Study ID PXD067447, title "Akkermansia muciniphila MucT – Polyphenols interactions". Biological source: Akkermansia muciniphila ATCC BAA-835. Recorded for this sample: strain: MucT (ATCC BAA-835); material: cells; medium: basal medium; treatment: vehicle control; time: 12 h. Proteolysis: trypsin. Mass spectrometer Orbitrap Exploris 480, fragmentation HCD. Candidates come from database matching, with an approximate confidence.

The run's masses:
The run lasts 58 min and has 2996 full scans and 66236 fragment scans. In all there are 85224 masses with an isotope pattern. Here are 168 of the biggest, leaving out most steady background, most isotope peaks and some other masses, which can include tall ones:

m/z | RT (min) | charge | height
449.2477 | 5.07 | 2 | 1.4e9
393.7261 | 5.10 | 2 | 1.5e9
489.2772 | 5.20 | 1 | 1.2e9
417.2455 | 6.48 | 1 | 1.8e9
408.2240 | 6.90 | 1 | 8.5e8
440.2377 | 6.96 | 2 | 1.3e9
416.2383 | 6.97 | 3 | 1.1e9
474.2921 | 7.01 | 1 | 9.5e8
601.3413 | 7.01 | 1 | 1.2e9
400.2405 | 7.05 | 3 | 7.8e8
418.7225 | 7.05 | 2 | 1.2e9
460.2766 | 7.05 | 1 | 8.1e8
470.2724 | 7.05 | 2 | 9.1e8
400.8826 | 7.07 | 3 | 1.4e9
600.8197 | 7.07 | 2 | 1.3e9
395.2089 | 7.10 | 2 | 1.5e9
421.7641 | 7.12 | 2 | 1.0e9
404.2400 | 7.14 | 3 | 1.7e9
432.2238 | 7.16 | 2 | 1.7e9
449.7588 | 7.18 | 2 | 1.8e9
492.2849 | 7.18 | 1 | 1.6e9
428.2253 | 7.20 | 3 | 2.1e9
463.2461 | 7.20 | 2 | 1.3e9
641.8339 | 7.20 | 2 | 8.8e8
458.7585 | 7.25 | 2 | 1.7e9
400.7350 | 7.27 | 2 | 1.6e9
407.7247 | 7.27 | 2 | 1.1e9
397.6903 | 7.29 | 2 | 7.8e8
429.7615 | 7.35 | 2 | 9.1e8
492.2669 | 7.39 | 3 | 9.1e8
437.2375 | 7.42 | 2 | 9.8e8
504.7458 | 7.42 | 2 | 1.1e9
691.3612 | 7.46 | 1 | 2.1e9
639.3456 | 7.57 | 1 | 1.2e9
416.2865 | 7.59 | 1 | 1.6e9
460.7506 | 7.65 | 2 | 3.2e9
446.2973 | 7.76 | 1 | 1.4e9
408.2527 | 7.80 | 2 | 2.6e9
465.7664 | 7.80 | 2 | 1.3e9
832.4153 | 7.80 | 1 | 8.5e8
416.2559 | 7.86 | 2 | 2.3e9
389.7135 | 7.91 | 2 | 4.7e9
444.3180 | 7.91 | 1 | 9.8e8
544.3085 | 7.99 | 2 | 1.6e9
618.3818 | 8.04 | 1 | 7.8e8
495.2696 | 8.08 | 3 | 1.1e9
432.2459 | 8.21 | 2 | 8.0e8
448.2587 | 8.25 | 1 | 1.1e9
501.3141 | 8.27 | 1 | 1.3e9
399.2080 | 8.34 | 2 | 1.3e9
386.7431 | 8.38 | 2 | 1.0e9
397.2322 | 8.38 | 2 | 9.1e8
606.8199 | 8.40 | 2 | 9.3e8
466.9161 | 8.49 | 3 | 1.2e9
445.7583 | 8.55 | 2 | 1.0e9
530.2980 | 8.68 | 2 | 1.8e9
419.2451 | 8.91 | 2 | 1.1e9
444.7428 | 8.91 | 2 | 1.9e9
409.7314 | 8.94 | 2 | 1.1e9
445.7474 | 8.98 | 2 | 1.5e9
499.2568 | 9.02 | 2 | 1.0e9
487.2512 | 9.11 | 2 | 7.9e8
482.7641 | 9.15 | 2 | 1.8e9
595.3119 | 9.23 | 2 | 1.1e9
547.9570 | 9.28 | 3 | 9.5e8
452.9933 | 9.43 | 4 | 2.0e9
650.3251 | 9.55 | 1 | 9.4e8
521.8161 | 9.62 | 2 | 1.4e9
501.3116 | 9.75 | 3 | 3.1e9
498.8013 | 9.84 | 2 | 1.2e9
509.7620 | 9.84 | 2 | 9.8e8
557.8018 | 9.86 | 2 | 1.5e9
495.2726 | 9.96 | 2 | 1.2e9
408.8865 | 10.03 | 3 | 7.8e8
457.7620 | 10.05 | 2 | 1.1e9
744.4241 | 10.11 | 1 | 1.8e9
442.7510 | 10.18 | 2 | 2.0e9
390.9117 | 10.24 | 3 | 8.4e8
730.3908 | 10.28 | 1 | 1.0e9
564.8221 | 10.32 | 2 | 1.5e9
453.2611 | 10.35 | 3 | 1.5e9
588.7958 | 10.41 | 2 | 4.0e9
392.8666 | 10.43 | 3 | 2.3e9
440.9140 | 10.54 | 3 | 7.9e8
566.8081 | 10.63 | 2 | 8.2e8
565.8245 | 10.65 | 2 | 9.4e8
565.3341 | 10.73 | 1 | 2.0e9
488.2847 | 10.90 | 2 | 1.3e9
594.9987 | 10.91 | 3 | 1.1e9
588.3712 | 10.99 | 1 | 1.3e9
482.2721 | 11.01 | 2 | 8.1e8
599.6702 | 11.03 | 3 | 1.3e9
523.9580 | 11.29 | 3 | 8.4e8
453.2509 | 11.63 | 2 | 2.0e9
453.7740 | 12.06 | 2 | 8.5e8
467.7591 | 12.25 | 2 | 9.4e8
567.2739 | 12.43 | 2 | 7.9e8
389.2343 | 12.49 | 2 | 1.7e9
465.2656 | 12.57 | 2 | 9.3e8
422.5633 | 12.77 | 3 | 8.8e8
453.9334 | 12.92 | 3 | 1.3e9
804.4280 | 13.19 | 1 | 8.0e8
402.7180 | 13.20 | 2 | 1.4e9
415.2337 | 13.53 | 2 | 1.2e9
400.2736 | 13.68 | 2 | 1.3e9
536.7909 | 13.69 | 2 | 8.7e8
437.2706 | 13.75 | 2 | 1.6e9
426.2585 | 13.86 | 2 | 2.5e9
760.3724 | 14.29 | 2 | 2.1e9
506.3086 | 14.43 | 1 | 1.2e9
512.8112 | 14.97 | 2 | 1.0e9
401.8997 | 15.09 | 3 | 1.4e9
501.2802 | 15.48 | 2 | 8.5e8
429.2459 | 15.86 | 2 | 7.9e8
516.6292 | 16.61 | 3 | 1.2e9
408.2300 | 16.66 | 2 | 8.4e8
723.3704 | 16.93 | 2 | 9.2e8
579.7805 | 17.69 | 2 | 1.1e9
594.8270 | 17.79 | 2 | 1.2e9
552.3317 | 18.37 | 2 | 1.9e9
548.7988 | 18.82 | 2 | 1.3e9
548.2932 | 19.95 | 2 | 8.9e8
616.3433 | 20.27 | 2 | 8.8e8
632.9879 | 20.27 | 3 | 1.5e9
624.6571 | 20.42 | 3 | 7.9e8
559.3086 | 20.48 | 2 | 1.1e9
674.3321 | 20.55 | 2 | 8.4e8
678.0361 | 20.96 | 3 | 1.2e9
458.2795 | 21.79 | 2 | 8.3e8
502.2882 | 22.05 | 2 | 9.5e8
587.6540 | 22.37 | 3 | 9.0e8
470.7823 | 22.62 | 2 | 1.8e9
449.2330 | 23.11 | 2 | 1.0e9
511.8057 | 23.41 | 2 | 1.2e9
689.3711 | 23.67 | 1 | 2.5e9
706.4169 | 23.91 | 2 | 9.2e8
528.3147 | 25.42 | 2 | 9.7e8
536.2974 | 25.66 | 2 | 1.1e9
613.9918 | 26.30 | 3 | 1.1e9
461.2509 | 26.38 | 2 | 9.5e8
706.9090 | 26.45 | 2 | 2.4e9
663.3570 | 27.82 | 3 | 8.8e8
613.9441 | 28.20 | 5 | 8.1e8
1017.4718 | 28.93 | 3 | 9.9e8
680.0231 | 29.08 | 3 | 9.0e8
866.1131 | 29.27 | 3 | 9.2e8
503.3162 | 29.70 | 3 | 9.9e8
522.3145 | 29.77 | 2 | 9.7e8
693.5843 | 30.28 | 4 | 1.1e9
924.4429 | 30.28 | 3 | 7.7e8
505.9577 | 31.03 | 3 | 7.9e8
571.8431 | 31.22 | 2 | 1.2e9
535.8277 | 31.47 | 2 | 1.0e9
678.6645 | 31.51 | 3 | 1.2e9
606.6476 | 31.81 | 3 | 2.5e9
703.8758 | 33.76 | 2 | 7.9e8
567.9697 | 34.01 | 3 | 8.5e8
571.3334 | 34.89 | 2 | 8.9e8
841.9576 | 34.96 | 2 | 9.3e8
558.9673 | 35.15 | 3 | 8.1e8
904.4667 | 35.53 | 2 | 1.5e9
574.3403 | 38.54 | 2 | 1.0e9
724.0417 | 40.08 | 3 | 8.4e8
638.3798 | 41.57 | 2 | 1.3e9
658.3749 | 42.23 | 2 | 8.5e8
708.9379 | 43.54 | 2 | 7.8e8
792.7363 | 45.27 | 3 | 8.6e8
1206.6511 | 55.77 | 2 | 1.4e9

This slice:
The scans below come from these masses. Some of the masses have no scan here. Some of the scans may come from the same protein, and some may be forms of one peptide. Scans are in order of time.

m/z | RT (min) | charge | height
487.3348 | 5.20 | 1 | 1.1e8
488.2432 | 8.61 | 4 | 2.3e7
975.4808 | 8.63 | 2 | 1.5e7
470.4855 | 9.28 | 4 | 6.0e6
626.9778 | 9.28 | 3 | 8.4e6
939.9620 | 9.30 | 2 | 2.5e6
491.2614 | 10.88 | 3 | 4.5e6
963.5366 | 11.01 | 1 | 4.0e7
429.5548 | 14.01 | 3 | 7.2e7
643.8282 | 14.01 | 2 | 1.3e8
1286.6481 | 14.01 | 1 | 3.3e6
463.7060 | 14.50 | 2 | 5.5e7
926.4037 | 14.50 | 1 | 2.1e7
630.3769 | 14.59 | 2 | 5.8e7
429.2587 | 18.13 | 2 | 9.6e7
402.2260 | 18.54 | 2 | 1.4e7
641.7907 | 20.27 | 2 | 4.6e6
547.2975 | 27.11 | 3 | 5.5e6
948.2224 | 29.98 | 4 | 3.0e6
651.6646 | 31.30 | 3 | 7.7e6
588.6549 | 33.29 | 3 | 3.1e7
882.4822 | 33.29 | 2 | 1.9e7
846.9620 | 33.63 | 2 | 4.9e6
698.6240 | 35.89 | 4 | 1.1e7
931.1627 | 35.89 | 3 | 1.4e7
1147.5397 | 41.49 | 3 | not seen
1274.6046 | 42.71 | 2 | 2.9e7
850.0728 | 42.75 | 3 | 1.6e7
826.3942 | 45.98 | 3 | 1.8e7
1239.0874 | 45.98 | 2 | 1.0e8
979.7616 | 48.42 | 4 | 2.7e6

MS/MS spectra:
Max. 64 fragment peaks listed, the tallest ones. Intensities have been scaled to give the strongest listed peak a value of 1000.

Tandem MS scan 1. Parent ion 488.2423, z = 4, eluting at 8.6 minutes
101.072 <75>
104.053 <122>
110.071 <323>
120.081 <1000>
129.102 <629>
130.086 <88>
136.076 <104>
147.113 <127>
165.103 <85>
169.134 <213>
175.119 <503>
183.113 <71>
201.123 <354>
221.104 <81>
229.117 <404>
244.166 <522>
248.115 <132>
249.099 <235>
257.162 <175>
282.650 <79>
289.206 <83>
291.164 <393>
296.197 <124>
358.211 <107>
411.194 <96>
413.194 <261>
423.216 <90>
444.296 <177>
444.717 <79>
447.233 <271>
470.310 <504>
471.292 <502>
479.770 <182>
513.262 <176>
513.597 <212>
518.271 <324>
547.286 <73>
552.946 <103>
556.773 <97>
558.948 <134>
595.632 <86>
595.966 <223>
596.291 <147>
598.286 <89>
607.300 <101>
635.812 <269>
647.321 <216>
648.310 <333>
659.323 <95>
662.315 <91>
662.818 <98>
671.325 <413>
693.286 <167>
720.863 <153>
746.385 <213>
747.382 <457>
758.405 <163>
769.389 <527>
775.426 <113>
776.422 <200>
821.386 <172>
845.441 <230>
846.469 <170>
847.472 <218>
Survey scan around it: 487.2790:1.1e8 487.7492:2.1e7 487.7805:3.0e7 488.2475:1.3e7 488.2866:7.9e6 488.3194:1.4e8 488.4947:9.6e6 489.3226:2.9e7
Ions assigned: 147.113 -> y1 +K, 693.286 -> y5, 821.386 -> y6 +K, 411.194 -> y6(2+), 556.773 -> y8(2+) +YK, 607.300 -> y9(2+) +T, 635.812 -> y10(2+) +G, 671.325 -> y11(2+) +A, 720.863 -> y12(2+) +V, 769.389 -> y13(2+) +P, 513.262 -> y13(3+), 413.194 -> b3 +FQH, 558.948 -> b14(3+), 129.102 -> y1-18, 130.086 -> y1-17, 662.818 -> y11-17(2+), 101.072 -> imm(Q), 110.071 -> imm(H), 120.081 -> imm(F), 136.076 -> imm(Y), 513.597 -> y13(3+)+i
Candidate sequences:
1) FQHPVAGTYKKEC(+71.04)NEK (moderate)
Protein: GGGtGRT protein (Amuc_1903, B2UNK1), if the peptide is right

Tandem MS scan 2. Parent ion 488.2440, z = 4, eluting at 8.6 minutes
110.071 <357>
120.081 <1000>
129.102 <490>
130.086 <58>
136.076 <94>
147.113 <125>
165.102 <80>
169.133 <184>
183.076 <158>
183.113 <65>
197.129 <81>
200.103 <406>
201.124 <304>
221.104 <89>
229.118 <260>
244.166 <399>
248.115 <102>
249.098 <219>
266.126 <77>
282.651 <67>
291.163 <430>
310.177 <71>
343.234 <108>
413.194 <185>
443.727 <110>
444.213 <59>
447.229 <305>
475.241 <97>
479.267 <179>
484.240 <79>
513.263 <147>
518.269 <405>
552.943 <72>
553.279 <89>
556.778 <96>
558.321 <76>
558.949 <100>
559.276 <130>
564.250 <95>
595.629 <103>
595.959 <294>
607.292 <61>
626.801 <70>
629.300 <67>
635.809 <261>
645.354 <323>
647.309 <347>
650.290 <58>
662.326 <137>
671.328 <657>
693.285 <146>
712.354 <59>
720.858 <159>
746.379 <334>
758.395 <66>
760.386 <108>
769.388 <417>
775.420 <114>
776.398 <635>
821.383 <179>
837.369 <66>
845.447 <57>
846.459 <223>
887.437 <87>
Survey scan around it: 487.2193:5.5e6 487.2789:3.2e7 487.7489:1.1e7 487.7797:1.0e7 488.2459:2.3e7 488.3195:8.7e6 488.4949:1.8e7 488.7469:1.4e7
Ions assigned: 147.113 -> y1 +K, 564.250 -> y4 +C(+71.04)NE, 693.285 -> y5 +E, 821.383 -> y6 +K, 475.241 -> y7(2+) +K, 556.778 -> y8(2+) +Y, 607.292 -> y9(2+) +T, 635.809 -> y10(2+) +G, 671.328 -> y11(2+) +A, 720.858 -> y12(2+) +V, 769.388 -> y13(2+) +P, 513.263 -> y13(3+), 413.194 -> b3 +FQH, 558.949 -> b14(3+), 129.102 -> y1-18, 130.086 -> y1-17, 626.801 -> y10-18(2+), 662.326 -> y11-18(2+), 712.354 -> y12-17(2+), 760.386 -> y13-18(2+), 110.071 -> imm(H), 120.081 -> imm(F), 136.076 -> imm(Y)
Candidate sequences:
1) FQHPVAGTYKKEC(+71.04)NEK (moderate)
Protein: GGGtGRT protein (Amuc_1903, B2UNK1), if the peptide is right

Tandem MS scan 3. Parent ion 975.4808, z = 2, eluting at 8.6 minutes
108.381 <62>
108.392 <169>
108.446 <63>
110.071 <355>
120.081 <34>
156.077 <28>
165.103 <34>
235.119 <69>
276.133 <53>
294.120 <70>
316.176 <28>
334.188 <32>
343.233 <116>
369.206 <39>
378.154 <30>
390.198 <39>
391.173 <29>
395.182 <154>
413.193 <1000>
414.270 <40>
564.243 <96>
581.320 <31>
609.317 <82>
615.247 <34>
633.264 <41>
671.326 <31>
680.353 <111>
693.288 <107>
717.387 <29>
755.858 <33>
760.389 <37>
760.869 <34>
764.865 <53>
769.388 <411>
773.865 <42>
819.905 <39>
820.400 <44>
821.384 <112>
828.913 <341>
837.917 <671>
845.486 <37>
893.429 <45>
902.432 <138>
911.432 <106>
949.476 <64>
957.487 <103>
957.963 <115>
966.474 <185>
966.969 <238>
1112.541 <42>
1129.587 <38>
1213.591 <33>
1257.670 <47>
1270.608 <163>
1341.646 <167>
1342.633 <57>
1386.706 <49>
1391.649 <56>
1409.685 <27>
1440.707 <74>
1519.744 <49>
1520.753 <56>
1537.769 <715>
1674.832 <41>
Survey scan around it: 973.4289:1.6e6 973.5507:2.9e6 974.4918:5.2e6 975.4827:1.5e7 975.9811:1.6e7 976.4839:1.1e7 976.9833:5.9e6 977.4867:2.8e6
Ions assigned: 390.198 -> y3 +NEK, 564.243 -> y4 +C(+71.04), 693.288 -> y5 +E, 821.384 -> y6 +K, 949.476 -> y7 +K, 1112.541 -> y8 +Y, 1213.591 -> y9 +T, 1270.608 -> y10 +G, 1341.646 -> y11 +A, 671.326 -> y11(2+), 1440.707 -> y12 +V, 1537.769 -> y13 +P, 769.388 -> y13(2+), 276.133 -> b2 +FQ, 413.193 -> b3 +H, 609.317 -> b5 +PV, 680.353 -> b6 +A, 1129.587 -> b10, 1257.670 -> b11 +K, 1386.706 -> b12 +E, 837.917 -> b14(2+) +C(+71.04)N, 902.432 -> b15(2+) +E, 1519.744 -> y13-18, 1520.753 -> y13-17, 760.389 -> y13-18(2+), 760.869 -> y13-17(2+), 395.182 -> b3-18, 820.400 -> b8-18, 893.429 -> b15-18(2+), 581.320 -> a5, 966.474 -> p-18(2+), 966.969 -> p-17(2+), 235.119 -> int(HP), 334.188 -> int(HPV), 110.071 -> imm(H), 120.081 -> imm(F)
Candidate sequences:
1) FQHPVAGTYKKEC(+71.04)NEK (high)
Protein: GGGtGRT protein (Amuc_1903, B2UNK1)

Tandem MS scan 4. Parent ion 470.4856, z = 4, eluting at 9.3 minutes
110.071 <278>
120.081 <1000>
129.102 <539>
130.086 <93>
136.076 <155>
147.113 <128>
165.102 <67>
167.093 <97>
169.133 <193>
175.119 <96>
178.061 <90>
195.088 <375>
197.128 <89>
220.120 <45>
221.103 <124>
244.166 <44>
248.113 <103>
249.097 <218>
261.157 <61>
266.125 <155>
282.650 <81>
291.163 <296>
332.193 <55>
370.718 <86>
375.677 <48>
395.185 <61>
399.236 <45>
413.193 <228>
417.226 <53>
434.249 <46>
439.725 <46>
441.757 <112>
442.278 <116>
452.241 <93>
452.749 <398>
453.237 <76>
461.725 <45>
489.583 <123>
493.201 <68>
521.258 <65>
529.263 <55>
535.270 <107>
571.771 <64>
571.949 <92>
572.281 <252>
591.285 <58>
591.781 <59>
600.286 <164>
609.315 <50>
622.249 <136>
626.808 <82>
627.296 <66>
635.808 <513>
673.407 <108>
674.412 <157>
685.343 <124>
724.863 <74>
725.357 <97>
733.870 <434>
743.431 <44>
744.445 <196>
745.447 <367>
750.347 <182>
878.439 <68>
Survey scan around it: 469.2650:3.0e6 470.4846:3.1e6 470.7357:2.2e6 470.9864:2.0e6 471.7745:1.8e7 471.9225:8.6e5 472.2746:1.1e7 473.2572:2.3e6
Compared with scan 3, this peptide measures about 71.03 Da lighter. Recurring here: that scan's b3 and b5. Moved by the same mass, divided by the ion's charge: scan 3's y4 to 493.201, y5 to 622.249, y6 to 750.347, y7 to 878.439, y11(2+) to 635.808.
Ions assigned: 147.113 -> y1 +K, 493.201 -> y4 +CNE, 622.249 -> y5 +E, 750.347 -> y6 +K, 375.677 -> y6(2+), 878.439 -> y7 +K, 439.725 -> y7(2+), 521.258 -> y8(2+) +Y, 571.771 -> y9(2+) +T, 600.286 -> y10(2+) +G, 635.808 -> y11(2+) +A, 685.343 -> y12(2+) +V, 733.870 -> y13(2+) +P, 489.583 -> y13(3+), 413.193 -> b3 +FQH, 609.315 -> b5 +PV, 129.102 -> y1-18, 130.086 -> y1-17, 591.285 -> y10-18(2+), 591.781 -> y10-17(2+), 626.808 -> y11-18(2+), 627.296 -> y11-17(2+), 724.863 -> y13-18(2+), 725.357 -> y13-17(2+), 395.185 -> b3-18, 169.133 -> int(PV-28), 197.128 -> int(PV), 266.125 -> int(QH), 110.071 -> imm(H), 120.081 -> imm(F), 136.076 -> imm(Y)
Candidate sequences:
1) FQHPVAGTYKKECNEK (very high)
Protein: GGGtGRT protein (Amuc_1903, B2UNK1)

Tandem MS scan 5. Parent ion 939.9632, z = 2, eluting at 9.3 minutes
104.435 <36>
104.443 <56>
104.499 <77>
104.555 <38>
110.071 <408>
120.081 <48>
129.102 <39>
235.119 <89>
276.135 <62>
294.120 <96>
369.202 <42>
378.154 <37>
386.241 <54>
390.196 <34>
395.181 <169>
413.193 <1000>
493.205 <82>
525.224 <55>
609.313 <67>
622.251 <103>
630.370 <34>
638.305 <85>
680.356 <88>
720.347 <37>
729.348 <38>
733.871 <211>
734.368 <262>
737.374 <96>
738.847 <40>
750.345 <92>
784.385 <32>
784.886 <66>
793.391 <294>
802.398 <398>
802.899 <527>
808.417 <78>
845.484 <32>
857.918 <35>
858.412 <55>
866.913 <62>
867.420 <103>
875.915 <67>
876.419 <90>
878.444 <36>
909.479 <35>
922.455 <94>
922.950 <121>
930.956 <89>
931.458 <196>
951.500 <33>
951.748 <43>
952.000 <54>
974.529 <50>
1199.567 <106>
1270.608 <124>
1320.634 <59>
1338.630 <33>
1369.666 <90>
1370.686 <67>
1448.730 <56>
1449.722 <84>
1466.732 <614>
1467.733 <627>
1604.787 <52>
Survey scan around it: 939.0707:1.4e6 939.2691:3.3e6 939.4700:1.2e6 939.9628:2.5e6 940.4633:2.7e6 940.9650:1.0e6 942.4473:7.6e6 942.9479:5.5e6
The same neutral mass as scan 4, in a different charge state and at about the same time. Shared peaks include scan 4's b3, b5, y4, y5, y6, y7 and y13(2+).
Ions assigned: 390.196 -> y3 +NEK, 493.205 -> y4 +C, 622.251 -> y5 +E, 750.345 -> y6 +K, 878.444 -> y7 +K, 1199.567 -> y10 +GTY, 1270.608 -> y11 +A, 1369.666 -> y12 +V, 1466.732 -> y13 +P, 733.871 -> y13(2+), 276.135 -> b2 +FQ, 413.193 -> b3 +H, 609.313 -> b5 +PV, 680.356 -> b6 +A, 737.374 -> b7 +G, 802.398 -> b14(2+), 866.913 -> b15(2+) +E, 129.102 -> y1-18, 1448.730 -> y13-18, 1449.722 -> y13-17, 395.181 -> b3-18, 720.347 -> b7-17, 793.391 -> b14-18(2+), 857.918 -> b15-18(2+), 858.412 -> b15-17(2+), 930.956 -> p-18(2+), 931.458 -> p-17(2+), 235.119 -> int(HP), 386.241 -> int(KKE), 110.071 -> imm(H), 120.081 -> imm(F), 734.368 -> y13(2+)+i, 802.899 -> b14(2+)+i, 867.420 -> b15(2+)+i, 1467.733 -> y13+i
Candidate sequences:
1) FQHPVAGTYKKECNEK (very high)
Protein: GGGtGRT protein (Amuc_1903, B2UNK1)

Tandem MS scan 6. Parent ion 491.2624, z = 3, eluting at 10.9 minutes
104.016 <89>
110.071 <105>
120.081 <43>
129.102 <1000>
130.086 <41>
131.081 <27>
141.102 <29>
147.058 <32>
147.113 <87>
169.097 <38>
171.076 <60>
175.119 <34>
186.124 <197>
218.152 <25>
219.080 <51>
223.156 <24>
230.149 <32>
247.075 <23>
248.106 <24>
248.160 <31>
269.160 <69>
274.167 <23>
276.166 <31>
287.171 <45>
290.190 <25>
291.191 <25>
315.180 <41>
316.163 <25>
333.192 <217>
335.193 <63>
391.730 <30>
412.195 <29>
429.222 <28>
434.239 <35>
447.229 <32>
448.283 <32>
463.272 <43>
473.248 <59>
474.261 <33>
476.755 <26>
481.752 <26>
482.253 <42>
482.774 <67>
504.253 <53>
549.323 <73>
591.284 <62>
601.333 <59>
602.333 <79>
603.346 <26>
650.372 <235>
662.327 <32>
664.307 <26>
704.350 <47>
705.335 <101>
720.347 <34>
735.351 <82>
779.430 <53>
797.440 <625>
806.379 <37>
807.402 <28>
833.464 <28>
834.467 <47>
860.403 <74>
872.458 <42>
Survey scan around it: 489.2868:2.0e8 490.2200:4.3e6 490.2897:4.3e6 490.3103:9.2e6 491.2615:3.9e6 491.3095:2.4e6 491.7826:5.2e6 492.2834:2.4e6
Ions assigned: 175.119 -> y1 +R, 333.192 -> y3 +TG, 447.229 -> y5 +GG, 504.253 -> y6 +G, 591.284 -> y7 +S, 662.327 -> y8 +A, 186.124 -> b2 +GK, 315.180 -> y3-18, 316.163 -> y3-17, 429.222 -> y5-18, 169.097 -> b2-17, 120.081 -> imm(F)
Candidate sequences:
1) GKKYFSVASGGGTGR (very high)
Protein: GGGtGRT protein (Amuc_1903, B2UNK1)
Another precursor seems to contribute: GKFTTLSTK, charge 2, m/z 491.78; its peaks: 147.113 -> y1, 248.160 -> y2, 335.193 -> y3, 434.239 -> b4, 549.323 -> y5, 650.372 -> y6, 797.440 -> y7

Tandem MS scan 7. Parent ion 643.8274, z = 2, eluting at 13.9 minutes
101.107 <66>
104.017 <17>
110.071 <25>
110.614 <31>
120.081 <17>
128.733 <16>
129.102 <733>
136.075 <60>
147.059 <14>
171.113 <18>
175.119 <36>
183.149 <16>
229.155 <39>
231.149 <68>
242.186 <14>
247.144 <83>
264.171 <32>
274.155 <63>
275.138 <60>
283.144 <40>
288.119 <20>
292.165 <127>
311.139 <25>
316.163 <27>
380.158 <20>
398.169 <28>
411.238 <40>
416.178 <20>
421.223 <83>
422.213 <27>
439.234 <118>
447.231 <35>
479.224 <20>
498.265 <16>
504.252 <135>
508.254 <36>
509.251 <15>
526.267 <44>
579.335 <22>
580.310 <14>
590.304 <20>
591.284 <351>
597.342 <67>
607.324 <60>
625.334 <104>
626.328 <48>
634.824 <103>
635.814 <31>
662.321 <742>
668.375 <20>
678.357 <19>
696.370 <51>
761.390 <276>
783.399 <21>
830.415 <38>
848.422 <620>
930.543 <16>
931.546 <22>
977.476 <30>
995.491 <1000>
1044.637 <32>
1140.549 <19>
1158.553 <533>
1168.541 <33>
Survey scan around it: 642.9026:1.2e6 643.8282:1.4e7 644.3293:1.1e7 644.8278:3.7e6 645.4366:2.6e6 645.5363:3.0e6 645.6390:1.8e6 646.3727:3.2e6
Against scan 6, the neutral mass is about 185.13 Da lighter. Recurring here: that scan's y1, y5, y6, y7 and y8.
Ions assigned: 175.119 -> y1 +R, 447.231 -> y5, 504.252 -> y6 +G, 591.284 -> y7 +S, 662.321 -> y8 +A, 761.390 -> y9 +V, 848.422 -> y10 +S, 995.491 -> y11 +F, 1158.553 -> y12 +Y, 292.165 -> b2 +KY, 439.234 -> b3 +F, 526.267 -> b4 +S, 625.334 -> b5 +V, 696.370 -> b6 +A, 783.399 -> b7 +S, 316.163 -> y3-17, 830.415 -> y10-18, 977.476 -> y11-18, 1140.549 -> y12-18, 274.155 -> b2-18, 275.138 -> b2-17, 421.223 -> b3-18, 508.254 -> b4-18, 607.324 -> b5-18, 678.357 -> b6-18, 101.107 -> a1, 264.171 -> a2, 411.238 -> a3, 597.342 -> a5, 668.375 -> a6, 634.824 -> p-18(2+), 171.113 -> int(VA), 283.144 -> int(YF-28), 311.139 -> int(YF), 380.158 -> int(YFS-18), 398.169 -> int(YFS), 120.081 -> imm(F), 136.075 -> imm(Y)
Candidate sequences:
1) KYFSVASGGGTGR (very high)
Protein: GGGtGRT protein (Amuc_1903, B2UNK1)

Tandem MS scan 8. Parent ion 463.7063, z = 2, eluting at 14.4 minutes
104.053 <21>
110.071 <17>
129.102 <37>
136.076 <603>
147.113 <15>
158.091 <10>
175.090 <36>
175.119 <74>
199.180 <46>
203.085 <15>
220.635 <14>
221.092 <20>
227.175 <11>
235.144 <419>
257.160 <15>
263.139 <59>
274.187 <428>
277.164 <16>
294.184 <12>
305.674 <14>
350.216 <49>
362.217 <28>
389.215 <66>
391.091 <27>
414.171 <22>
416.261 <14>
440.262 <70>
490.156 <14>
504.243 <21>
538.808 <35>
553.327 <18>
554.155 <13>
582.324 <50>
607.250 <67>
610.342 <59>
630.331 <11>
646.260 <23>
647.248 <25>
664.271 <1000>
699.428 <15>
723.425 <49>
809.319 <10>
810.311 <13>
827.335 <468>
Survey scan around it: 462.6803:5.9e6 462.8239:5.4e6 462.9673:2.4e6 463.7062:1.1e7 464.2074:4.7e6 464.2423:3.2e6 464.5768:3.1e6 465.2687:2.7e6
Ions assigned: 175.119 -> y1 +R, 274.187 -> y2 +V, 389.215 -> y3 +D, 504.243 -> y4 +D, 607.250 -> y5 +C, 664.271 -> y6 +G, 827.335 -> y7 +Y, 414.171 -> y7(2+), 263.139 -> b2 +VY, 158.091 -> y1-17, 257.160 -> y2-17, 646.260 -> y6-18, 647.248 -> y6-17, 809.319 -> y7-18, 810.311 -> y7-17, 235.144 -> a2, 221.092 -> int(YG), 391.091 -> int(GCDD), 136.076 -> imm(Y)
Candidate sequences:
1) VYGCDDVR (very high)
Protein: GGGtGRT protein (Amuc_1903, B2UNK1)

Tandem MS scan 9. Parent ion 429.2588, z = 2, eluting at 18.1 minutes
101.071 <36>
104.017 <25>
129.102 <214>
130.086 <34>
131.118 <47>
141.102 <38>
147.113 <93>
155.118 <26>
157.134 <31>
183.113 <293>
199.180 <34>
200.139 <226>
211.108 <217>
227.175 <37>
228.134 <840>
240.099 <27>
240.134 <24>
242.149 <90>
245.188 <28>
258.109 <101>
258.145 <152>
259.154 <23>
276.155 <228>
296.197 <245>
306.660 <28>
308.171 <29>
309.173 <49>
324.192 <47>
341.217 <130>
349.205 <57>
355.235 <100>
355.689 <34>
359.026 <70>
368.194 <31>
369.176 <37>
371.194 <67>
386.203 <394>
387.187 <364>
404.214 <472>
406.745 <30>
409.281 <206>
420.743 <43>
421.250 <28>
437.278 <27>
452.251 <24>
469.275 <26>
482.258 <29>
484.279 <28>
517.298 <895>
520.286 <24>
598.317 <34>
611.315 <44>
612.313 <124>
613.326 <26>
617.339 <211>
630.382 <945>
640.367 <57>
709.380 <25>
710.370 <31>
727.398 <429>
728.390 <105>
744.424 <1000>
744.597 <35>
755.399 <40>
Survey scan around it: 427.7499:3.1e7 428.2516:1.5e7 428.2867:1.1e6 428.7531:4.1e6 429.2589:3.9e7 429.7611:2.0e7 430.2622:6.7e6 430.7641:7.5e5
Ions assigned: 147.113 -> y1 +K, 276.155 -> y2 +E, 404.214 -> y3 +Q, 517.298 -> y4 +I, 259.154 -> y4(2+), 630.382 -> y5 +I, 744.424 -> y6 +N, 228.134 -> b2 +LN, 341.217 -> b3 +I, 129.102 -> y1-18, 130.086 -> y1-17, 258.145 -> y2-18, 386.203 -> y3-18, 387.187 -> y3-17, 727.398 -> y6-17, 211.108 -> b2-17, 324.192 -> b3-17, 437.278 -> b4-17, 200.139 -> a2, 420.743 -> p-17(2+), 199.180 -> int(II-28), 227.175 -> int(II), 240.099 -> int(QE-18), 242.149 -> int(IQ), 258.109 -> int(QE), 355.235 -> int(IIQ), 371.194 -> int(IQE), 469.275 -> int(NIIQ), 484.279 -> int(IIQE), 101.071 -> imm(Q)
Candidate sequences:
1) LNIIQEK (very high)
Protein: GGGtGRT protein (Amuc_1903, B2UNK1)

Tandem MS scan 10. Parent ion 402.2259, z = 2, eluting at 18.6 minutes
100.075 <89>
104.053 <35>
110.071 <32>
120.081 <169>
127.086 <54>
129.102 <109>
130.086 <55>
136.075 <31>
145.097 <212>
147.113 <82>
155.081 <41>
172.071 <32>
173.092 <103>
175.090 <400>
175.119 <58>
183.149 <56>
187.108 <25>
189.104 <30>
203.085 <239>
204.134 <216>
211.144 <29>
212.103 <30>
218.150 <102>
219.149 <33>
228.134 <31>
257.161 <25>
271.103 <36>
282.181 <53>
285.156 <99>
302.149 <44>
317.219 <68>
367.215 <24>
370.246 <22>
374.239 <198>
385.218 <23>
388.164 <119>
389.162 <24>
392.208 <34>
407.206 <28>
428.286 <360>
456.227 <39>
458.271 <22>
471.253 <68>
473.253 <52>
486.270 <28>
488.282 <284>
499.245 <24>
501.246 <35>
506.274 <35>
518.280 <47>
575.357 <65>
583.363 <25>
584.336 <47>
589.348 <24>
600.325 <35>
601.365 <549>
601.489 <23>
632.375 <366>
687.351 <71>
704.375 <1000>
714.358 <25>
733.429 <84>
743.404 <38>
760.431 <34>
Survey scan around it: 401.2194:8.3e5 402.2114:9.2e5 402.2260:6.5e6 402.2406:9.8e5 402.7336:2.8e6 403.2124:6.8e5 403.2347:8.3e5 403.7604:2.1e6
Ions assigned: 147.113 -> y1 +K, 204.134 -> y2 +G, 317.219 -> y3 +L, 374.239 -> y4 +G, 488.282 -> y5 +N, 601.365 -> y6 +L, 704.375 -> y7 +C, 203.085 -> b2 +VC, 129.102 -> y1-18, 130.086 -> y1-17, 187.108 -> y2-17, 471.253 -> y5-17, 584.336 -> y6-17, 687.351 -> y7-17, 175.090 -> a2, 172.071 -> int(NG), 228.134 -> int(LN), 285.156 -> int(LNG), 388.164 -> int(CLNG)
Candidate sequences:
1) VCLNGLGK (very high)
Protein: GGGtGRT protein (Amuc_1903, B2UNK1)
Another precursor seems to contribute: ATGFPIAK, charge 2, m/z 402.73; its peaks: 173.092 -> b2, 218.150 -> y2, 428.286 -> y4, 575.357 -> y5, 632.375 -> y6, 733.429 -> y7

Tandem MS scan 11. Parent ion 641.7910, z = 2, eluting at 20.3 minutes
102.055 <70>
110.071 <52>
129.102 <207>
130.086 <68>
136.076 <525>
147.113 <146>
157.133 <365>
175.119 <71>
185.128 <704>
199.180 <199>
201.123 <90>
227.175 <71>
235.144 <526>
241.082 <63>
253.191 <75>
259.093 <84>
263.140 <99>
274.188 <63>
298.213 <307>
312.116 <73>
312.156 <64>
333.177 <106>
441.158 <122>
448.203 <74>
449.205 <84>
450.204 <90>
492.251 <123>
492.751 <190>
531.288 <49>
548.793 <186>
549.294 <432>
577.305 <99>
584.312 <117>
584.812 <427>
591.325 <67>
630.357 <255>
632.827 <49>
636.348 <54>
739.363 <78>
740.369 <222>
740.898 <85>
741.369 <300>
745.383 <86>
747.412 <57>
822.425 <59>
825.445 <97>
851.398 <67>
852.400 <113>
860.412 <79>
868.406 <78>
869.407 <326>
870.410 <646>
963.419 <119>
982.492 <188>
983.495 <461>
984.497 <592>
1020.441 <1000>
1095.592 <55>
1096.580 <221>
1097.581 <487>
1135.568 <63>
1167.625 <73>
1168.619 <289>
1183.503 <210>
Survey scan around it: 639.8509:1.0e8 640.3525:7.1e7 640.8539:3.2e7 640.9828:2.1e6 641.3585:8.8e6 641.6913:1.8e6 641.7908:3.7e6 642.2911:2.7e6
Against scan 8, the neutral mass is about 356.17 Da heavier. Recurring here: that scan's b2. Moved by the same mass: that scan's y1 to 531.288 (y5 here), y2 to 630.357 (y6 here), y3 to 745.383 (y7 here), y4 to 860.412 (y8 here), y5 to 963.419 (y9 here).
Ions assigned: 531.288 -> y5, 630.357 -> y6 +V, 745.383 -> y7 +D, 860.412 -> y8 +D, 963.419 -> y9 +C, 1020.441 -> y10 +G, 1183.503 -> y11 +Y, 263.140 -> b2 +VY, 235.144 -> a2, 102.055 -> imm(E), 136.076 -> imm(Y)
Candidate sequences:
1) VYGCDDVREGVA (very high)
Protein: GGGtGRT protein (Amuc_1903, B2UNK1)

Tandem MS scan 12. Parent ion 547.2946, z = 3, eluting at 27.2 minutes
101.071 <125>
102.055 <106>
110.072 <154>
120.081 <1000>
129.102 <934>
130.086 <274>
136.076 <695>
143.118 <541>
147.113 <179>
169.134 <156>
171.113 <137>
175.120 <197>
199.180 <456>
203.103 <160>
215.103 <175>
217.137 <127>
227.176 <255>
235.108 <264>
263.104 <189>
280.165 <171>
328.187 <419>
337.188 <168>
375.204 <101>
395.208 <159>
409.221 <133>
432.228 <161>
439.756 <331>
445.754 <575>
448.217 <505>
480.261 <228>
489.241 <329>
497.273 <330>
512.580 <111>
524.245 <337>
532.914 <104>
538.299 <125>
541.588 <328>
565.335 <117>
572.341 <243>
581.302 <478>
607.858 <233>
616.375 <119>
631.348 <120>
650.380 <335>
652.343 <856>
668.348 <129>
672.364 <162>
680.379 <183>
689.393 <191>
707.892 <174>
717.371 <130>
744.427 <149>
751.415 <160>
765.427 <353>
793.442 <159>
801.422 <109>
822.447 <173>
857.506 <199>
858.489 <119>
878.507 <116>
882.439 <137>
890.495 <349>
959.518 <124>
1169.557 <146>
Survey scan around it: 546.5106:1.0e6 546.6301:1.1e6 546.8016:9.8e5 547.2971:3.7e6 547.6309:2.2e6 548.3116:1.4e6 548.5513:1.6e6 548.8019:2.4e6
Ions assigned: 147.113 -> y1 +K, 744.427 -> y6, 857.506 -> y7 +L, 572.341 -> y10(2+) +TGK, 607.858 -> y11(2+) +A, 689.393 -> y12(2+) +Y, 263.104 -> b2 +FD, 129.102 -> y1-18, 130.086 -> y1-17, 235.108 -> a2, 101.071 -> imm(Q), 102.055 -> imm(E), 120.081 -> imm(F), 136.076 -> imm(Y)
Candidate sequences:
1) FDYATGKLNIIQEK (high)
Protein: GGGtGRT protein (Amuc_1903, B2UNK1)

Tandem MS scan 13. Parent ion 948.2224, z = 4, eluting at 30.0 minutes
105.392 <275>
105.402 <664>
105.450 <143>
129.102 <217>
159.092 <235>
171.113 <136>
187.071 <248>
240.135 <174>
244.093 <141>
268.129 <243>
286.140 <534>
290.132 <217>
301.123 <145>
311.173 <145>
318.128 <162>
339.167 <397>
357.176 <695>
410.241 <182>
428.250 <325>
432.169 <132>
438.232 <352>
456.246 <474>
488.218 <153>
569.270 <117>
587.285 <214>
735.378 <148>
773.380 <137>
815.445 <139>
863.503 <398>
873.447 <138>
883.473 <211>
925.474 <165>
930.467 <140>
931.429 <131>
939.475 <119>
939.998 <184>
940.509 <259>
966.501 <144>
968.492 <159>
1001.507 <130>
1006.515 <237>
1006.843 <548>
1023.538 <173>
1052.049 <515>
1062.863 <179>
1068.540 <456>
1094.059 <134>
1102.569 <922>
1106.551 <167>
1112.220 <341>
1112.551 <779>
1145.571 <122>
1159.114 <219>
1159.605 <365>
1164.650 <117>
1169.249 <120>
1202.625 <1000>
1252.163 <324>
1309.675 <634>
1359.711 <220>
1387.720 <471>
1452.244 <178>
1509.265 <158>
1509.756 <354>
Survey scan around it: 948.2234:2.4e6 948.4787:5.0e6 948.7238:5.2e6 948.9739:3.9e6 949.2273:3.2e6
Ions assigned: 863.503 -> y8, 815.445 -> y14(2+), 966.501 -> y17(2+) +STN, 1023.538 -> y18(2+) +N, 1052.049 -> y19(2+) +G, 1102.569 -> y20(2+) +T, 735.378 -> y20(3+), 1159.114 -> y21(2+) +I, 1202.625 -> y22(2+) +S, 1252.163 -> y23(2+) +V, 1309.675 -> y24(2+) +D, 873.447 -> y24(3+), 1387.720 -> y26(2+) +GV, 925.474 -> y26(3+), 1452.244 -> y27(2+) +E, 968.492 -> y27(3+), 1509.265 -> y28(2+) +N, 1006.515 -> y28(3+), 1068.540 -> y29(3+) +W, 1112.220 -> y30(3+) +M, 187.071 -> b2 +EG, 286.140 -> b3 +V, 357.176 -> b4 +A, 456.246 -> b5 +V, 587.285 -> b6 +M, 773.380 -> b7 +W, 129.102 -> y1-18, 1094.059 -> y20-17(2+), 268.129 -> b3-18, 339.167 -> b4-18, 438.232 -> b5-18, 569.270 -> b6-18, 428.250 -> a5, 171.113 -> int(VA), 244.093 -> int(NE), 290.132 -> int(MW-28), 318.128 -> int(MW), 432.169 -> int(MWN), 159.092 -> imm(W), 1006.843 -> y28(3+)+i, 1112.551 -> y30(3+)+i, 1159.605 -> y21(2+)+i, 1509.756 -> y28(2+)+i
Candidate sequences:
1) EGVAVMWNEGVDVSITGNSTNPTRFQHPVAGTYKK (very high)
Protein: GGGtGRT protein (Amuc_1903, B2UNK1)

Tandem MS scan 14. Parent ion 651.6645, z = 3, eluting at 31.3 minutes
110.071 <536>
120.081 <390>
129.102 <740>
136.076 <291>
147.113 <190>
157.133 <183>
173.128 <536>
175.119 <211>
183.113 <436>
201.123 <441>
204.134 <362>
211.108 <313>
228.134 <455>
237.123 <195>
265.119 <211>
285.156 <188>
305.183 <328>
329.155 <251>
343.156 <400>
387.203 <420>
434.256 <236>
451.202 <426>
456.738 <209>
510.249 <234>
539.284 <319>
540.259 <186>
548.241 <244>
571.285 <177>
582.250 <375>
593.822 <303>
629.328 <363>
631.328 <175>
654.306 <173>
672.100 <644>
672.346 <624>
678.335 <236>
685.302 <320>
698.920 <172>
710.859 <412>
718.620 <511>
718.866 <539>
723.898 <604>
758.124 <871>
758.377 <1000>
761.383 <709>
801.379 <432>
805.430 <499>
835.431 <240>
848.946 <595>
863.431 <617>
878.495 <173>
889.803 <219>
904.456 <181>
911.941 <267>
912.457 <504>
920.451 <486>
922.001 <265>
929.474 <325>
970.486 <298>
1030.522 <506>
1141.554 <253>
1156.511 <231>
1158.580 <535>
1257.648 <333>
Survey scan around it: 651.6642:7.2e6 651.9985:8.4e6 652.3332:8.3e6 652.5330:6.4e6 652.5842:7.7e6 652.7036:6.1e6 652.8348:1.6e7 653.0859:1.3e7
Ions assigned: 147.113 -> y1 +K, 204.134 -> y2 +G, 305.183 -> y3 +T, 539.284 -> y5 +YA, 654.306 -> y6 +D, 801.379 -> y7 +F, 929.474 -> y8 +K, 1030.522 -> y9 +T, 1158.580 -> y10 +Q, 1257.648 -> y11 +V, 629.328 -> y11(2+), 710.859 -> y12(2+) +Y, 761.383 -> y13(2+) +T, 863.431 -> y15(2+) +GF, 920.451 -> y16(2+) +N, 228.134 -> b2 +IN, 285.156 -> b3 +G, 129.102 -> y1-18, 1141.554 -> y10-17, 571.285 -> y10-17(2+), 911.941 -> y16-17(2+), 211.108 -> b2-17, 120.081 -> imm(F), 136.076 -> imm(Y)
Candidate sequences:
1) INGFTYVQTKFDYATGK (very high)
Protein: GGGtGRT protein (Amuc_1903, B2UNK1)

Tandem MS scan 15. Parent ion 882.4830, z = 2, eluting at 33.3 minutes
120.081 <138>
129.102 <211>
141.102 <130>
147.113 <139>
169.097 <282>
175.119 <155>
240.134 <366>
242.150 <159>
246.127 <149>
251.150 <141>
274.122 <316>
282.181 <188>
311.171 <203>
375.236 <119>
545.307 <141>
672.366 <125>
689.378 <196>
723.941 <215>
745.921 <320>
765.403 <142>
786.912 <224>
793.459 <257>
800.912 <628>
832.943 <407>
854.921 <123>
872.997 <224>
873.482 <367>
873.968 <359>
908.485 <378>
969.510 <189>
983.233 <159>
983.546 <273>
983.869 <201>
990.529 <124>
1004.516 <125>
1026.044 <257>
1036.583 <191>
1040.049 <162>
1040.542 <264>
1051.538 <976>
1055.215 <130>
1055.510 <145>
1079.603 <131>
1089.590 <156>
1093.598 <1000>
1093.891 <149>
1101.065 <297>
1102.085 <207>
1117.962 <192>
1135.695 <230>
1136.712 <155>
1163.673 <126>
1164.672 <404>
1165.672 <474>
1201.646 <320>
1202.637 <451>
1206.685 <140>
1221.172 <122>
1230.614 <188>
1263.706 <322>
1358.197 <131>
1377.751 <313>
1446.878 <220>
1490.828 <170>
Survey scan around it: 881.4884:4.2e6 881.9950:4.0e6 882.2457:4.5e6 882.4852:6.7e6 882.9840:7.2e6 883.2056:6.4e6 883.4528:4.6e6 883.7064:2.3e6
Ions assigned: 175.119 -> y1 +R, 375.236 -> y3 +IS, 793.459 -> y7, 908.485 -> y8 +D, 1036.583 -> y9 +K, 1093.598 -> y10 +G, 1206.685 -> y11 +L, 1263.706 -> y12 +G, 1377.751 -> y13 +N, 689.378 -> y13(2+), 1490.828 -> y14 +L, 745.921 -> y14(2+), 832.943 -> y15(2+) +C(+71.04), 274.122 -> b2 +VC(+71.04), 786.912 -> b15-17(2+), 246.127 -> a2, 873.968 -> p-17(2+)
Candidate sequences:
1) VC(+71.04)LNGLGKDAAYIISR (high)
Protein: GGGtGRT protein (Amuc_1903, B2UNK1)

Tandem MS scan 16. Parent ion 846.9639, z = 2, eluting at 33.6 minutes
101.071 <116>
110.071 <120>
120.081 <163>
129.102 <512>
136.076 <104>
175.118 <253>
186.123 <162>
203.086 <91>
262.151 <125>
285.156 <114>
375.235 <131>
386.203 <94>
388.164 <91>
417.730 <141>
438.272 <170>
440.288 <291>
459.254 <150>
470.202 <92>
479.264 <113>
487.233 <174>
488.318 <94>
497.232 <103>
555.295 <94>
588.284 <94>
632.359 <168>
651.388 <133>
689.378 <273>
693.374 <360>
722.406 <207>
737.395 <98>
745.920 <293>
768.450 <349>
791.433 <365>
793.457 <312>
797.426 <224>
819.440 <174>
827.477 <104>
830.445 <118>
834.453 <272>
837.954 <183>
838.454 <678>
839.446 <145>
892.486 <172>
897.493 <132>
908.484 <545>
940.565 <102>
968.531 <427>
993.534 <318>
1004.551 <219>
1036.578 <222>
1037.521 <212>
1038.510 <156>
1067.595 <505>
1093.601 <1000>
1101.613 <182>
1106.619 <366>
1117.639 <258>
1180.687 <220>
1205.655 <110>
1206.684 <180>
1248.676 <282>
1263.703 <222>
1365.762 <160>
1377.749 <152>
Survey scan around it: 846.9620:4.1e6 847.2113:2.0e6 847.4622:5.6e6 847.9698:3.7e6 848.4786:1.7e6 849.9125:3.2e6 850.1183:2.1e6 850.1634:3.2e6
Against scan 15, this peptide measures about 71.04 Da lighter. The peaks in common include scan 15's y8, y9, y10, y11, y12, y13, y13(2+) and y14(2+). Shifted by that mass, divided by the ion's charge: scan 15's b2 to 203.086, y15(2+) to 797.426.
Ions assigned: 175.118 -> y1 +R, 262.151 -> y2 +S, 375.235 -> y3 +I, 488.318 -> y4 +I, 651.388 -> y5 +Y, 793.457 -> y7 +AA, 908.484 -> y8 +D, 1036.578 -> y9 +K, 1093.601 -> y10 +G, 1206.684 -> y11 +L, 1263.703 -> y12 +G, 632.359 -> y12(2+), 1377.749 -> y13 +N, 689.378 -> y13(2+), 745.920 -> y14(2+) +L, 797.426 -> y15(2+) +C, 203.086 -> b2 +VC, 487.233 -> b5 +LNG, 470.202 -> b5-17, 837.954 -> p-18(2+), 186.123 -> int(GK), 285.156 -> int(LNG), 386.203 -> int(KDAA), 388.164 -> int(CLNG), 136.076 -> imm(Y)
Candidate sequences:
1) VCLNGLGKDAAYIISR (very high)
Protein: GGGtGRT protein (Amuc_1903, B2UNK1)

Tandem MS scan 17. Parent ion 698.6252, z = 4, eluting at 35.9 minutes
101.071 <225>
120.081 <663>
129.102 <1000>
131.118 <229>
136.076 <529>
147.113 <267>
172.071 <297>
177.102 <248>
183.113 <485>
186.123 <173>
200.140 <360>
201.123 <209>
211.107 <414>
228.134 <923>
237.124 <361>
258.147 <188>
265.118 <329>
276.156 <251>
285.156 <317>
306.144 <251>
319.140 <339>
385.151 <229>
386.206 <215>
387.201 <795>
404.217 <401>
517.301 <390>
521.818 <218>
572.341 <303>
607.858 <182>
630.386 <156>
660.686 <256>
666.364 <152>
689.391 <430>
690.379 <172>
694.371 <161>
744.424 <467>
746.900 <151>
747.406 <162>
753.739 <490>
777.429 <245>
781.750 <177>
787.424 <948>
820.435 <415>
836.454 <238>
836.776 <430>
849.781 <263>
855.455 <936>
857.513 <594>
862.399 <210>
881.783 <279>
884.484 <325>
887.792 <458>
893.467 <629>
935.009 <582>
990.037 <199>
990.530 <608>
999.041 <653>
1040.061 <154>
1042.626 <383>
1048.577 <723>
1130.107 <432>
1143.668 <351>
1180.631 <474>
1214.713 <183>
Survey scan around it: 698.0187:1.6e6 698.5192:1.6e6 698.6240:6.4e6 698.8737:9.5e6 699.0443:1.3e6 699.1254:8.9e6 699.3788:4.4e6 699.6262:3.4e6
Against scan 14, the neutral mass is about 838.50 Da heavier. Recurring here: scan 14's b2, b3 and y1. Shifted by that mass, divided by the ion's charge: that scan's y2 to 1042.626 (y9 here), y3 to 1143.668 (y10 here), y11(2+) to 1048.577 (y18(2+) here), y12(2+) to 1130.107 (y19(2+) here), y13(2+) to 1180.631 (y20(2+) here).
Ions assigned: 147.113 -> y1 +K, 276.156 -> y2 +E, 404.217 -> y3 +Q, 517.301 -> y4 +I, 630.386 -> y5 +I, 744.424 -> y6 +N, 857.513 -> y7 +L, 1042.626 -> y9 +GK, 521.818 -> y9(2+), 1143.668 -> y10 +T, 572.341 -> y10(2+), 1214.713 -> y11 +A, 607.858 -> y11(2+), 689.391 -> y12(2+) +Y, 746.900 -> y13(2+) +D, 820.435 -> y14(2+) +F, 884.484 -> y15(2+) +K, 935.009 -> y16(2+) +T, 999.041 -> y17(2+) +Q, 666.364 -> y17(3+), 1048.577 -> y18(2+) +V, 1130.107 -> y19(2+) +Y, 753.739 -> y19(3+), 1180.631 -> y20(2+) +T, 787.424 -> y20(3+), 836.454 -> y21(3+) +F, 855.455 -> y22(3+) +G, 893.467 -> y23(3+) +N, 228.134 -> b2 +IN, 285.156 -> b3 +G, 129.102 -> y1-18, 258.147 -> y2-18, 386.206 -> y3-18, 990.037 -> y17-18(2+), 990.530 -> y17-17(2+), 1040.061 -> y18-17(2+), 211.107 -> b2-17, 200.140 -> a2, 694.371 -> p-17(4+), 172.071 -> int(NG), 186.123 -> int(GK), 237.124 -> int(TY-28), 265.118 -> int(TY), 306.144 -> int(GFT), 319.140 -> int(NGF), 101.071 -> imm(Q), 120.081 -> imm(F), 136.076 -> imm(Y), 747.406 -> y13(2+)+i
Candidate sequences:
1) INGFTYVQTKFDYATGKLNIIQEK (very high)
Protein: GGGtGRT protein (Amuc_1903, B2UNK1)

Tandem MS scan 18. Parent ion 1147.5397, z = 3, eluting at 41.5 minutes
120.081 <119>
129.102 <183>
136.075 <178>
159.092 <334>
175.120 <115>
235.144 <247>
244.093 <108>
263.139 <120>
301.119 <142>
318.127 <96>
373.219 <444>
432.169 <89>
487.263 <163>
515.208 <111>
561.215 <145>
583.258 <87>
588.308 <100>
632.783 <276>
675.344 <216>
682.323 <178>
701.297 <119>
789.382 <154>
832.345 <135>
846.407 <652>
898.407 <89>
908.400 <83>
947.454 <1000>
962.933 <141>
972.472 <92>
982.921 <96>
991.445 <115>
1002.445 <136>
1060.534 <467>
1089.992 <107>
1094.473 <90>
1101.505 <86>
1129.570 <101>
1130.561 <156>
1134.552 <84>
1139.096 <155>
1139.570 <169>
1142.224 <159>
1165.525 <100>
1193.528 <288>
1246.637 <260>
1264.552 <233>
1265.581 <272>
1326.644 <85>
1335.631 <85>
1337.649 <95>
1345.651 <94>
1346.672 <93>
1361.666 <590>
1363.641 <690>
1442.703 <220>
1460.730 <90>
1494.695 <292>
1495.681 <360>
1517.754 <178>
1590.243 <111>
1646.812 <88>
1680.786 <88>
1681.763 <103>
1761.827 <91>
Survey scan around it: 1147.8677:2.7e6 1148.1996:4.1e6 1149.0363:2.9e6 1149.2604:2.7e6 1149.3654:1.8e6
Ions assigned: 175.120 -> y1 +R, 373.219 -> y3 +PT, 487.263 -> y4 +N, 588.308 -> y5 +T, 675.344 -> y6 +S, 789.382 -> y7 +N, 846.407 -> y8 +G, 947.454 -> y9 +T, 1060.534 -> y10 +I, 1246.637 -> y12 +VS, 1361.666 -> y13 +D, 1460.730 -> y14 +V, 1517.754 -> y15 +G, 1646.812 -> y16 +E, 263.139 -> b2 +VY, 908.400 -> b8, 1094.473 -> b10 +EG, 1193.528 -> b11 +V, 1264.552 -> b12 +A, 632.783 -> b12(2+), 1363.641 -> b13 +V, 682.323 -> b13(2+), 1494.695 -> b14 +M, 1129.570 -> y11-18, 1130.561 -> y11-17, 1442.703 -> y14-18, 235.144 -> a2, 1165.525 -> a11, 1335.631 -> a13, 244.093 -> int(NE), 318.127 -> int(MW), 432.169 -> int(MWN), 561.215 -> int(MWNE), 136.075 -> imm(Y), 159.092 -> imm(W)
Candidate sequences:
1) VYGCDDVREGVAVMWNEGVDVSITGNSTNPTR (very high)
Protein: GGGtGRT protein (Amuc_1903, B2UNK1)

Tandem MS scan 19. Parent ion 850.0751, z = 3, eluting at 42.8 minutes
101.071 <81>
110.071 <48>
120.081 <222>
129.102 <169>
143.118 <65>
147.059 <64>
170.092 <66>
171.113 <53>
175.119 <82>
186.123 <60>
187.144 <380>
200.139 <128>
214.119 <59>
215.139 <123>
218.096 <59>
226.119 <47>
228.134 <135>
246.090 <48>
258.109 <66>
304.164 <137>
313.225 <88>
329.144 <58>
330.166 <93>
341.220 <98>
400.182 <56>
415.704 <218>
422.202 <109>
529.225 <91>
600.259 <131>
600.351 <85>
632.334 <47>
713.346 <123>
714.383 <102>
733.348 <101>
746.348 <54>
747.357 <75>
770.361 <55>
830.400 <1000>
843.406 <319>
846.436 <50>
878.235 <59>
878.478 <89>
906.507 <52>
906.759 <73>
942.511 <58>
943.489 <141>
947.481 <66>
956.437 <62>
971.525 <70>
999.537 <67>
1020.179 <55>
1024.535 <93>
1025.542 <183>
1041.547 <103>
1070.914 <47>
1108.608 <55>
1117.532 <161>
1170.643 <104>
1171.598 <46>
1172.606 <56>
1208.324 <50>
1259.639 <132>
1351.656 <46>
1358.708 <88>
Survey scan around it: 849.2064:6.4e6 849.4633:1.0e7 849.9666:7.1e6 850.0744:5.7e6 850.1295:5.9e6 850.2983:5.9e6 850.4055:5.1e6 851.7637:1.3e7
Ions assigned: 175.119 -> y1 +R, 304.164 -> y2 +E, 733.348 -> y7, 830.400 -> y8 +P, 415.704 -> y8(2+), 943.489 -> y9 +I, 1117.532 -> y10 +C(+71.04), 258.109 -> b3 +AAD, 329.144 -> b4 +A, 400.182 -> b5 +A, 529.225 -> b6 +E, 600.259 -> b7 +A, 713.346 -> b8 +I, 770.361 -> b9 +G, 956.437 -> b11 +EG, 101.071 -> imm(Q), 120.081 -> imm(F)
Candidate sequences:
1) AADAAEAIGEGLQSFC(+71.04)IPGSVADER (high)
Protein: GGGtGRT protein (Amuc_1903, B2UNK1)

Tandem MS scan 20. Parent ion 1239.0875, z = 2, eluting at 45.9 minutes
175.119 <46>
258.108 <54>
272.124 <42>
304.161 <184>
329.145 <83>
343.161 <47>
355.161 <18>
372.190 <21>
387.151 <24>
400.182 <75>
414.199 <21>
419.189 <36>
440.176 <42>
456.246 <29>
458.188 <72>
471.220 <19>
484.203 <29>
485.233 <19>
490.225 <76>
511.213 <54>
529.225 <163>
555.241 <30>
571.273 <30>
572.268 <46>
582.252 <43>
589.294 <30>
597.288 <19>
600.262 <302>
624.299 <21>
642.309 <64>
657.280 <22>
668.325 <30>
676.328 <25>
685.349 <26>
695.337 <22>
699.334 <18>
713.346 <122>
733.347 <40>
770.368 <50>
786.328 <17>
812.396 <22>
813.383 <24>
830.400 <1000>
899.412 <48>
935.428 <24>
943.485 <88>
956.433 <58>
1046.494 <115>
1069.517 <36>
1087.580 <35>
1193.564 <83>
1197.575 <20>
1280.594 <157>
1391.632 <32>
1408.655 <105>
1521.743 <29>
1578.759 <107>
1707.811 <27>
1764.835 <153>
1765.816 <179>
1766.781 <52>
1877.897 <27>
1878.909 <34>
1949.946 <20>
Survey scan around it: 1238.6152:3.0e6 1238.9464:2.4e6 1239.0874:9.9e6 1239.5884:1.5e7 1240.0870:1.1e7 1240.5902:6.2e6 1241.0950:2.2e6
Against scan 19, this peptide measures about 71.04 Da lighter. Shared peaks include that scan's b8, b9, b11, y1, y2, y7, y8 and y9. Moved by the same mass: that scan's y10 to 1046.494.
Ions assigned: 175.119 -> y1 +R, 304.161 -> y2 +E, 419.189 -> y3 +D, 490.225 -> y4 +A, 589.294 -> y5 +V, 676.328 -> y6 +S, 733.347 -> y7 +G, 830.400 -> y8 +P, 943.485 -> y9 +I, 1046.494 -> y10 +C, 1193.564 -> y11 +F, 1280.594 -> y12 +S, 1408.655 -> y13 +Q, 1521.743 -> y14 +L, 1578.759 -> y15 +G, 1707.811 -> y16 +E, 1764.835 -> y17 +G, 1877.897 -> y18 +I, 258.108 -> b3 +AAD, 329.145 -> b4 +A, 400.182 -> b5 +A, 529.225 -> b6 +E, 600.262 -> b7 +A, 713.346 -> b8 +I, 770.368 -> b9 +G, 899.412 -> b10 +E, 956.433 -> b11 +G, 1069.517 -> b12 +L, 1197.575 -> b13 +Q, 572.268 -> y5-17, 812.396 -> y8-18, 1391.632 -> y13-17, 511.213 -> b6-18, 582.252 -> b7-18, 695.337 -> b8-18, 372.190 -> a5, 685.349 -> a8, 272.124 -> int(AAE), 343.161 -> int(AAEA), 387.151 -> int(DAAE), 1878.909 -> y18+i
Candidate sequences:
1) AADAAEAIGEGLQSFCIPGSVADER (very high)
Protein: GGGtGRT protein (Amuc_1903, B2UNK1)

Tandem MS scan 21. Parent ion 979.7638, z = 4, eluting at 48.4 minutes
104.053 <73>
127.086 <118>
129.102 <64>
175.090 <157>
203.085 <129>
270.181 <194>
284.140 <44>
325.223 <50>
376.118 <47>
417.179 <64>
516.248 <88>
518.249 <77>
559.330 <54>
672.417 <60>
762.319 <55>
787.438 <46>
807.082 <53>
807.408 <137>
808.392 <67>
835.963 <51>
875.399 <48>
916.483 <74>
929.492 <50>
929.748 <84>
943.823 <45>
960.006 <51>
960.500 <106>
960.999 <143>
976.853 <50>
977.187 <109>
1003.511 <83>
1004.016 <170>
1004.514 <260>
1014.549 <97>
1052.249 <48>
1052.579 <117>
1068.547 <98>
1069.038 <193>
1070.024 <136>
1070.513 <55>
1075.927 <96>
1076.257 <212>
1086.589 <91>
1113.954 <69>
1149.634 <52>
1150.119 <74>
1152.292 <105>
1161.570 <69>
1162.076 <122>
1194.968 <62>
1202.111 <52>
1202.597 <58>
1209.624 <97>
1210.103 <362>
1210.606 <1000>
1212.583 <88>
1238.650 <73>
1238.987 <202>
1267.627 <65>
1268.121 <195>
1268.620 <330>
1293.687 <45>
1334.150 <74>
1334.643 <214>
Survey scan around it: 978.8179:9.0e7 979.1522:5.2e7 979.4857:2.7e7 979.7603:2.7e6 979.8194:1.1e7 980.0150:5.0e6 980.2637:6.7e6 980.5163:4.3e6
Ions assigned: no assignments
Candidate sequences: unknown

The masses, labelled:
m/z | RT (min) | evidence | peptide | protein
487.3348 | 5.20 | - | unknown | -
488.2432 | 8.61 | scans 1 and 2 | FQHPVAGTYKKEC(+71.04)NEK (uncertain) | GGGtGRT protein (B2UNK1), if the peptide is right
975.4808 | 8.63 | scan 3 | FQHPVAGTYKKEC(+71.04)NEK | GGGtGRT protein (B2UNK1)
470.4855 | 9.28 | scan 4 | FQHPVAGTYKKECNEK | GGGtGRT protein (B2UNK1)
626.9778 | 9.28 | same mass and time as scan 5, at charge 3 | FQHPVAGTYKKECNEK | GGGtGRT protein (B2UNK1)
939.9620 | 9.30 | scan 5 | FQHPVAGTYKKECNEK | GGGtGRT protein (B2UNK1)
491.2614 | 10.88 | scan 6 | GKKYFSVASGGGTGR | GGGtGRT protein (B2UNK1)
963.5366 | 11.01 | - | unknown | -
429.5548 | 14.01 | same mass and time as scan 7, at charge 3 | KYFSVASGGGTGR | GGGtGRT protein (B2UNK1)
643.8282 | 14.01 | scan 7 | KYFSVASGGGTGR | GGGtGRT protein (B2UNK1)
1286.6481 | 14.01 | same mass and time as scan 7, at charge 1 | KYFSVASGGGTGR | GGGtGRT protein (B2UNK1)
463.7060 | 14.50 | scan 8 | VYGCDDVR | GGGtGRT protein (B2UNK1)
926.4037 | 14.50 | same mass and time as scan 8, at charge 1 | VYGCDDVR | GGGtGRT protein (B2UNK1)
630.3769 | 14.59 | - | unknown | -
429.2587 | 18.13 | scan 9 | LNIIQEK | GGGtGRT protein (B2UNK1)
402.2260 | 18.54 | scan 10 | VCLNGLGK | GGGtGRT protein (B2UNK1)
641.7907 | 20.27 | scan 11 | VYGCDDVREGVA | GGGtGRT protein (B2UNK1)
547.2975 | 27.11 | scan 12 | FDYATGKLNIIQEK | GGGtGRT protein (B2UNK1)
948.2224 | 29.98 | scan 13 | EGVAVMWNEGVDVSITGNSTNPTRFQHPVAGTYKK | GGGtGRT protein (B2UNK1)
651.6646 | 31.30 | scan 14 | INGFTYVQTKFDYATGK | GGGtGRT protein (B2UNK1)
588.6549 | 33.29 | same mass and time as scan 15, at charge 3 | VC(+71.04)LNGLGKDAAYIISR | GGGtGRT protein (B2UNK1)
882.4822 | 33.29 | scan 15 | VC(+71.04)LNGLGKDAAYIISR | GGGtGRT protein (B2UNK1)
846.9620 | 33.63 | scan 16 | VCLNGLGKDAAYIISR | GGGtGRT protein (B2UNK1)
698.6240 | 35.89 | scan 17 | INGFTYVQTKFDYATGKLNIIQEK | GGGtGRT protein (B2UNK1)
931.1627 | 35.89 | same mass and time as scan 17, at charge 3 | INGFTYVQTKFDYATGKLNIIQEK | GGGtGRT protein (B2UNK1)
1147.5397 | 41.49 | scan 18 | VYGCDDVREGVAVMWNEGVDVSITGNSTNPTR | GGGtGRT protein (B2UNK1)
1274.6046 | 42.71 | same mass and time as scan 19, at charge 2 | AADAAEAIGEGLQSFC(+71.04)IPGSVADER | GGGtGRT protein (B2UNK1)
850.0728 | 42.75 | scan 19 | AADAAEAIGEGLQSFC(+71.04)IPGSVADER | GGGtGRT protein (B2UNK1)
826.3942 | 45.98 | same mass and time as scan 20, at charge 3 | AADAAEAIGEGLQSFCIPGSVADER | GGGtGRT protein (B2UNK1)
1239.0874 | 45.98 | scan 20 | AADAAEAIGEGLQSFCIPGSVADER | GGGtGRT protein (B2UNK1)
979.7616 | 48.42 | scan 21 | unknown | -

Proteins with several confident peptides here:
- Scans 3, 4, 5, 6, 7, 8, 9, 10, 11, 12, 13, 14, 15, 16, 17, 18, 19 and 20: 14 peptides of GGGtGRT protein (Amuc_1903, B2UNK1). These scans cover residues 74-98, 151-190 and 202-264 of its 335 residues. Scans 1 and 2 may belong here too.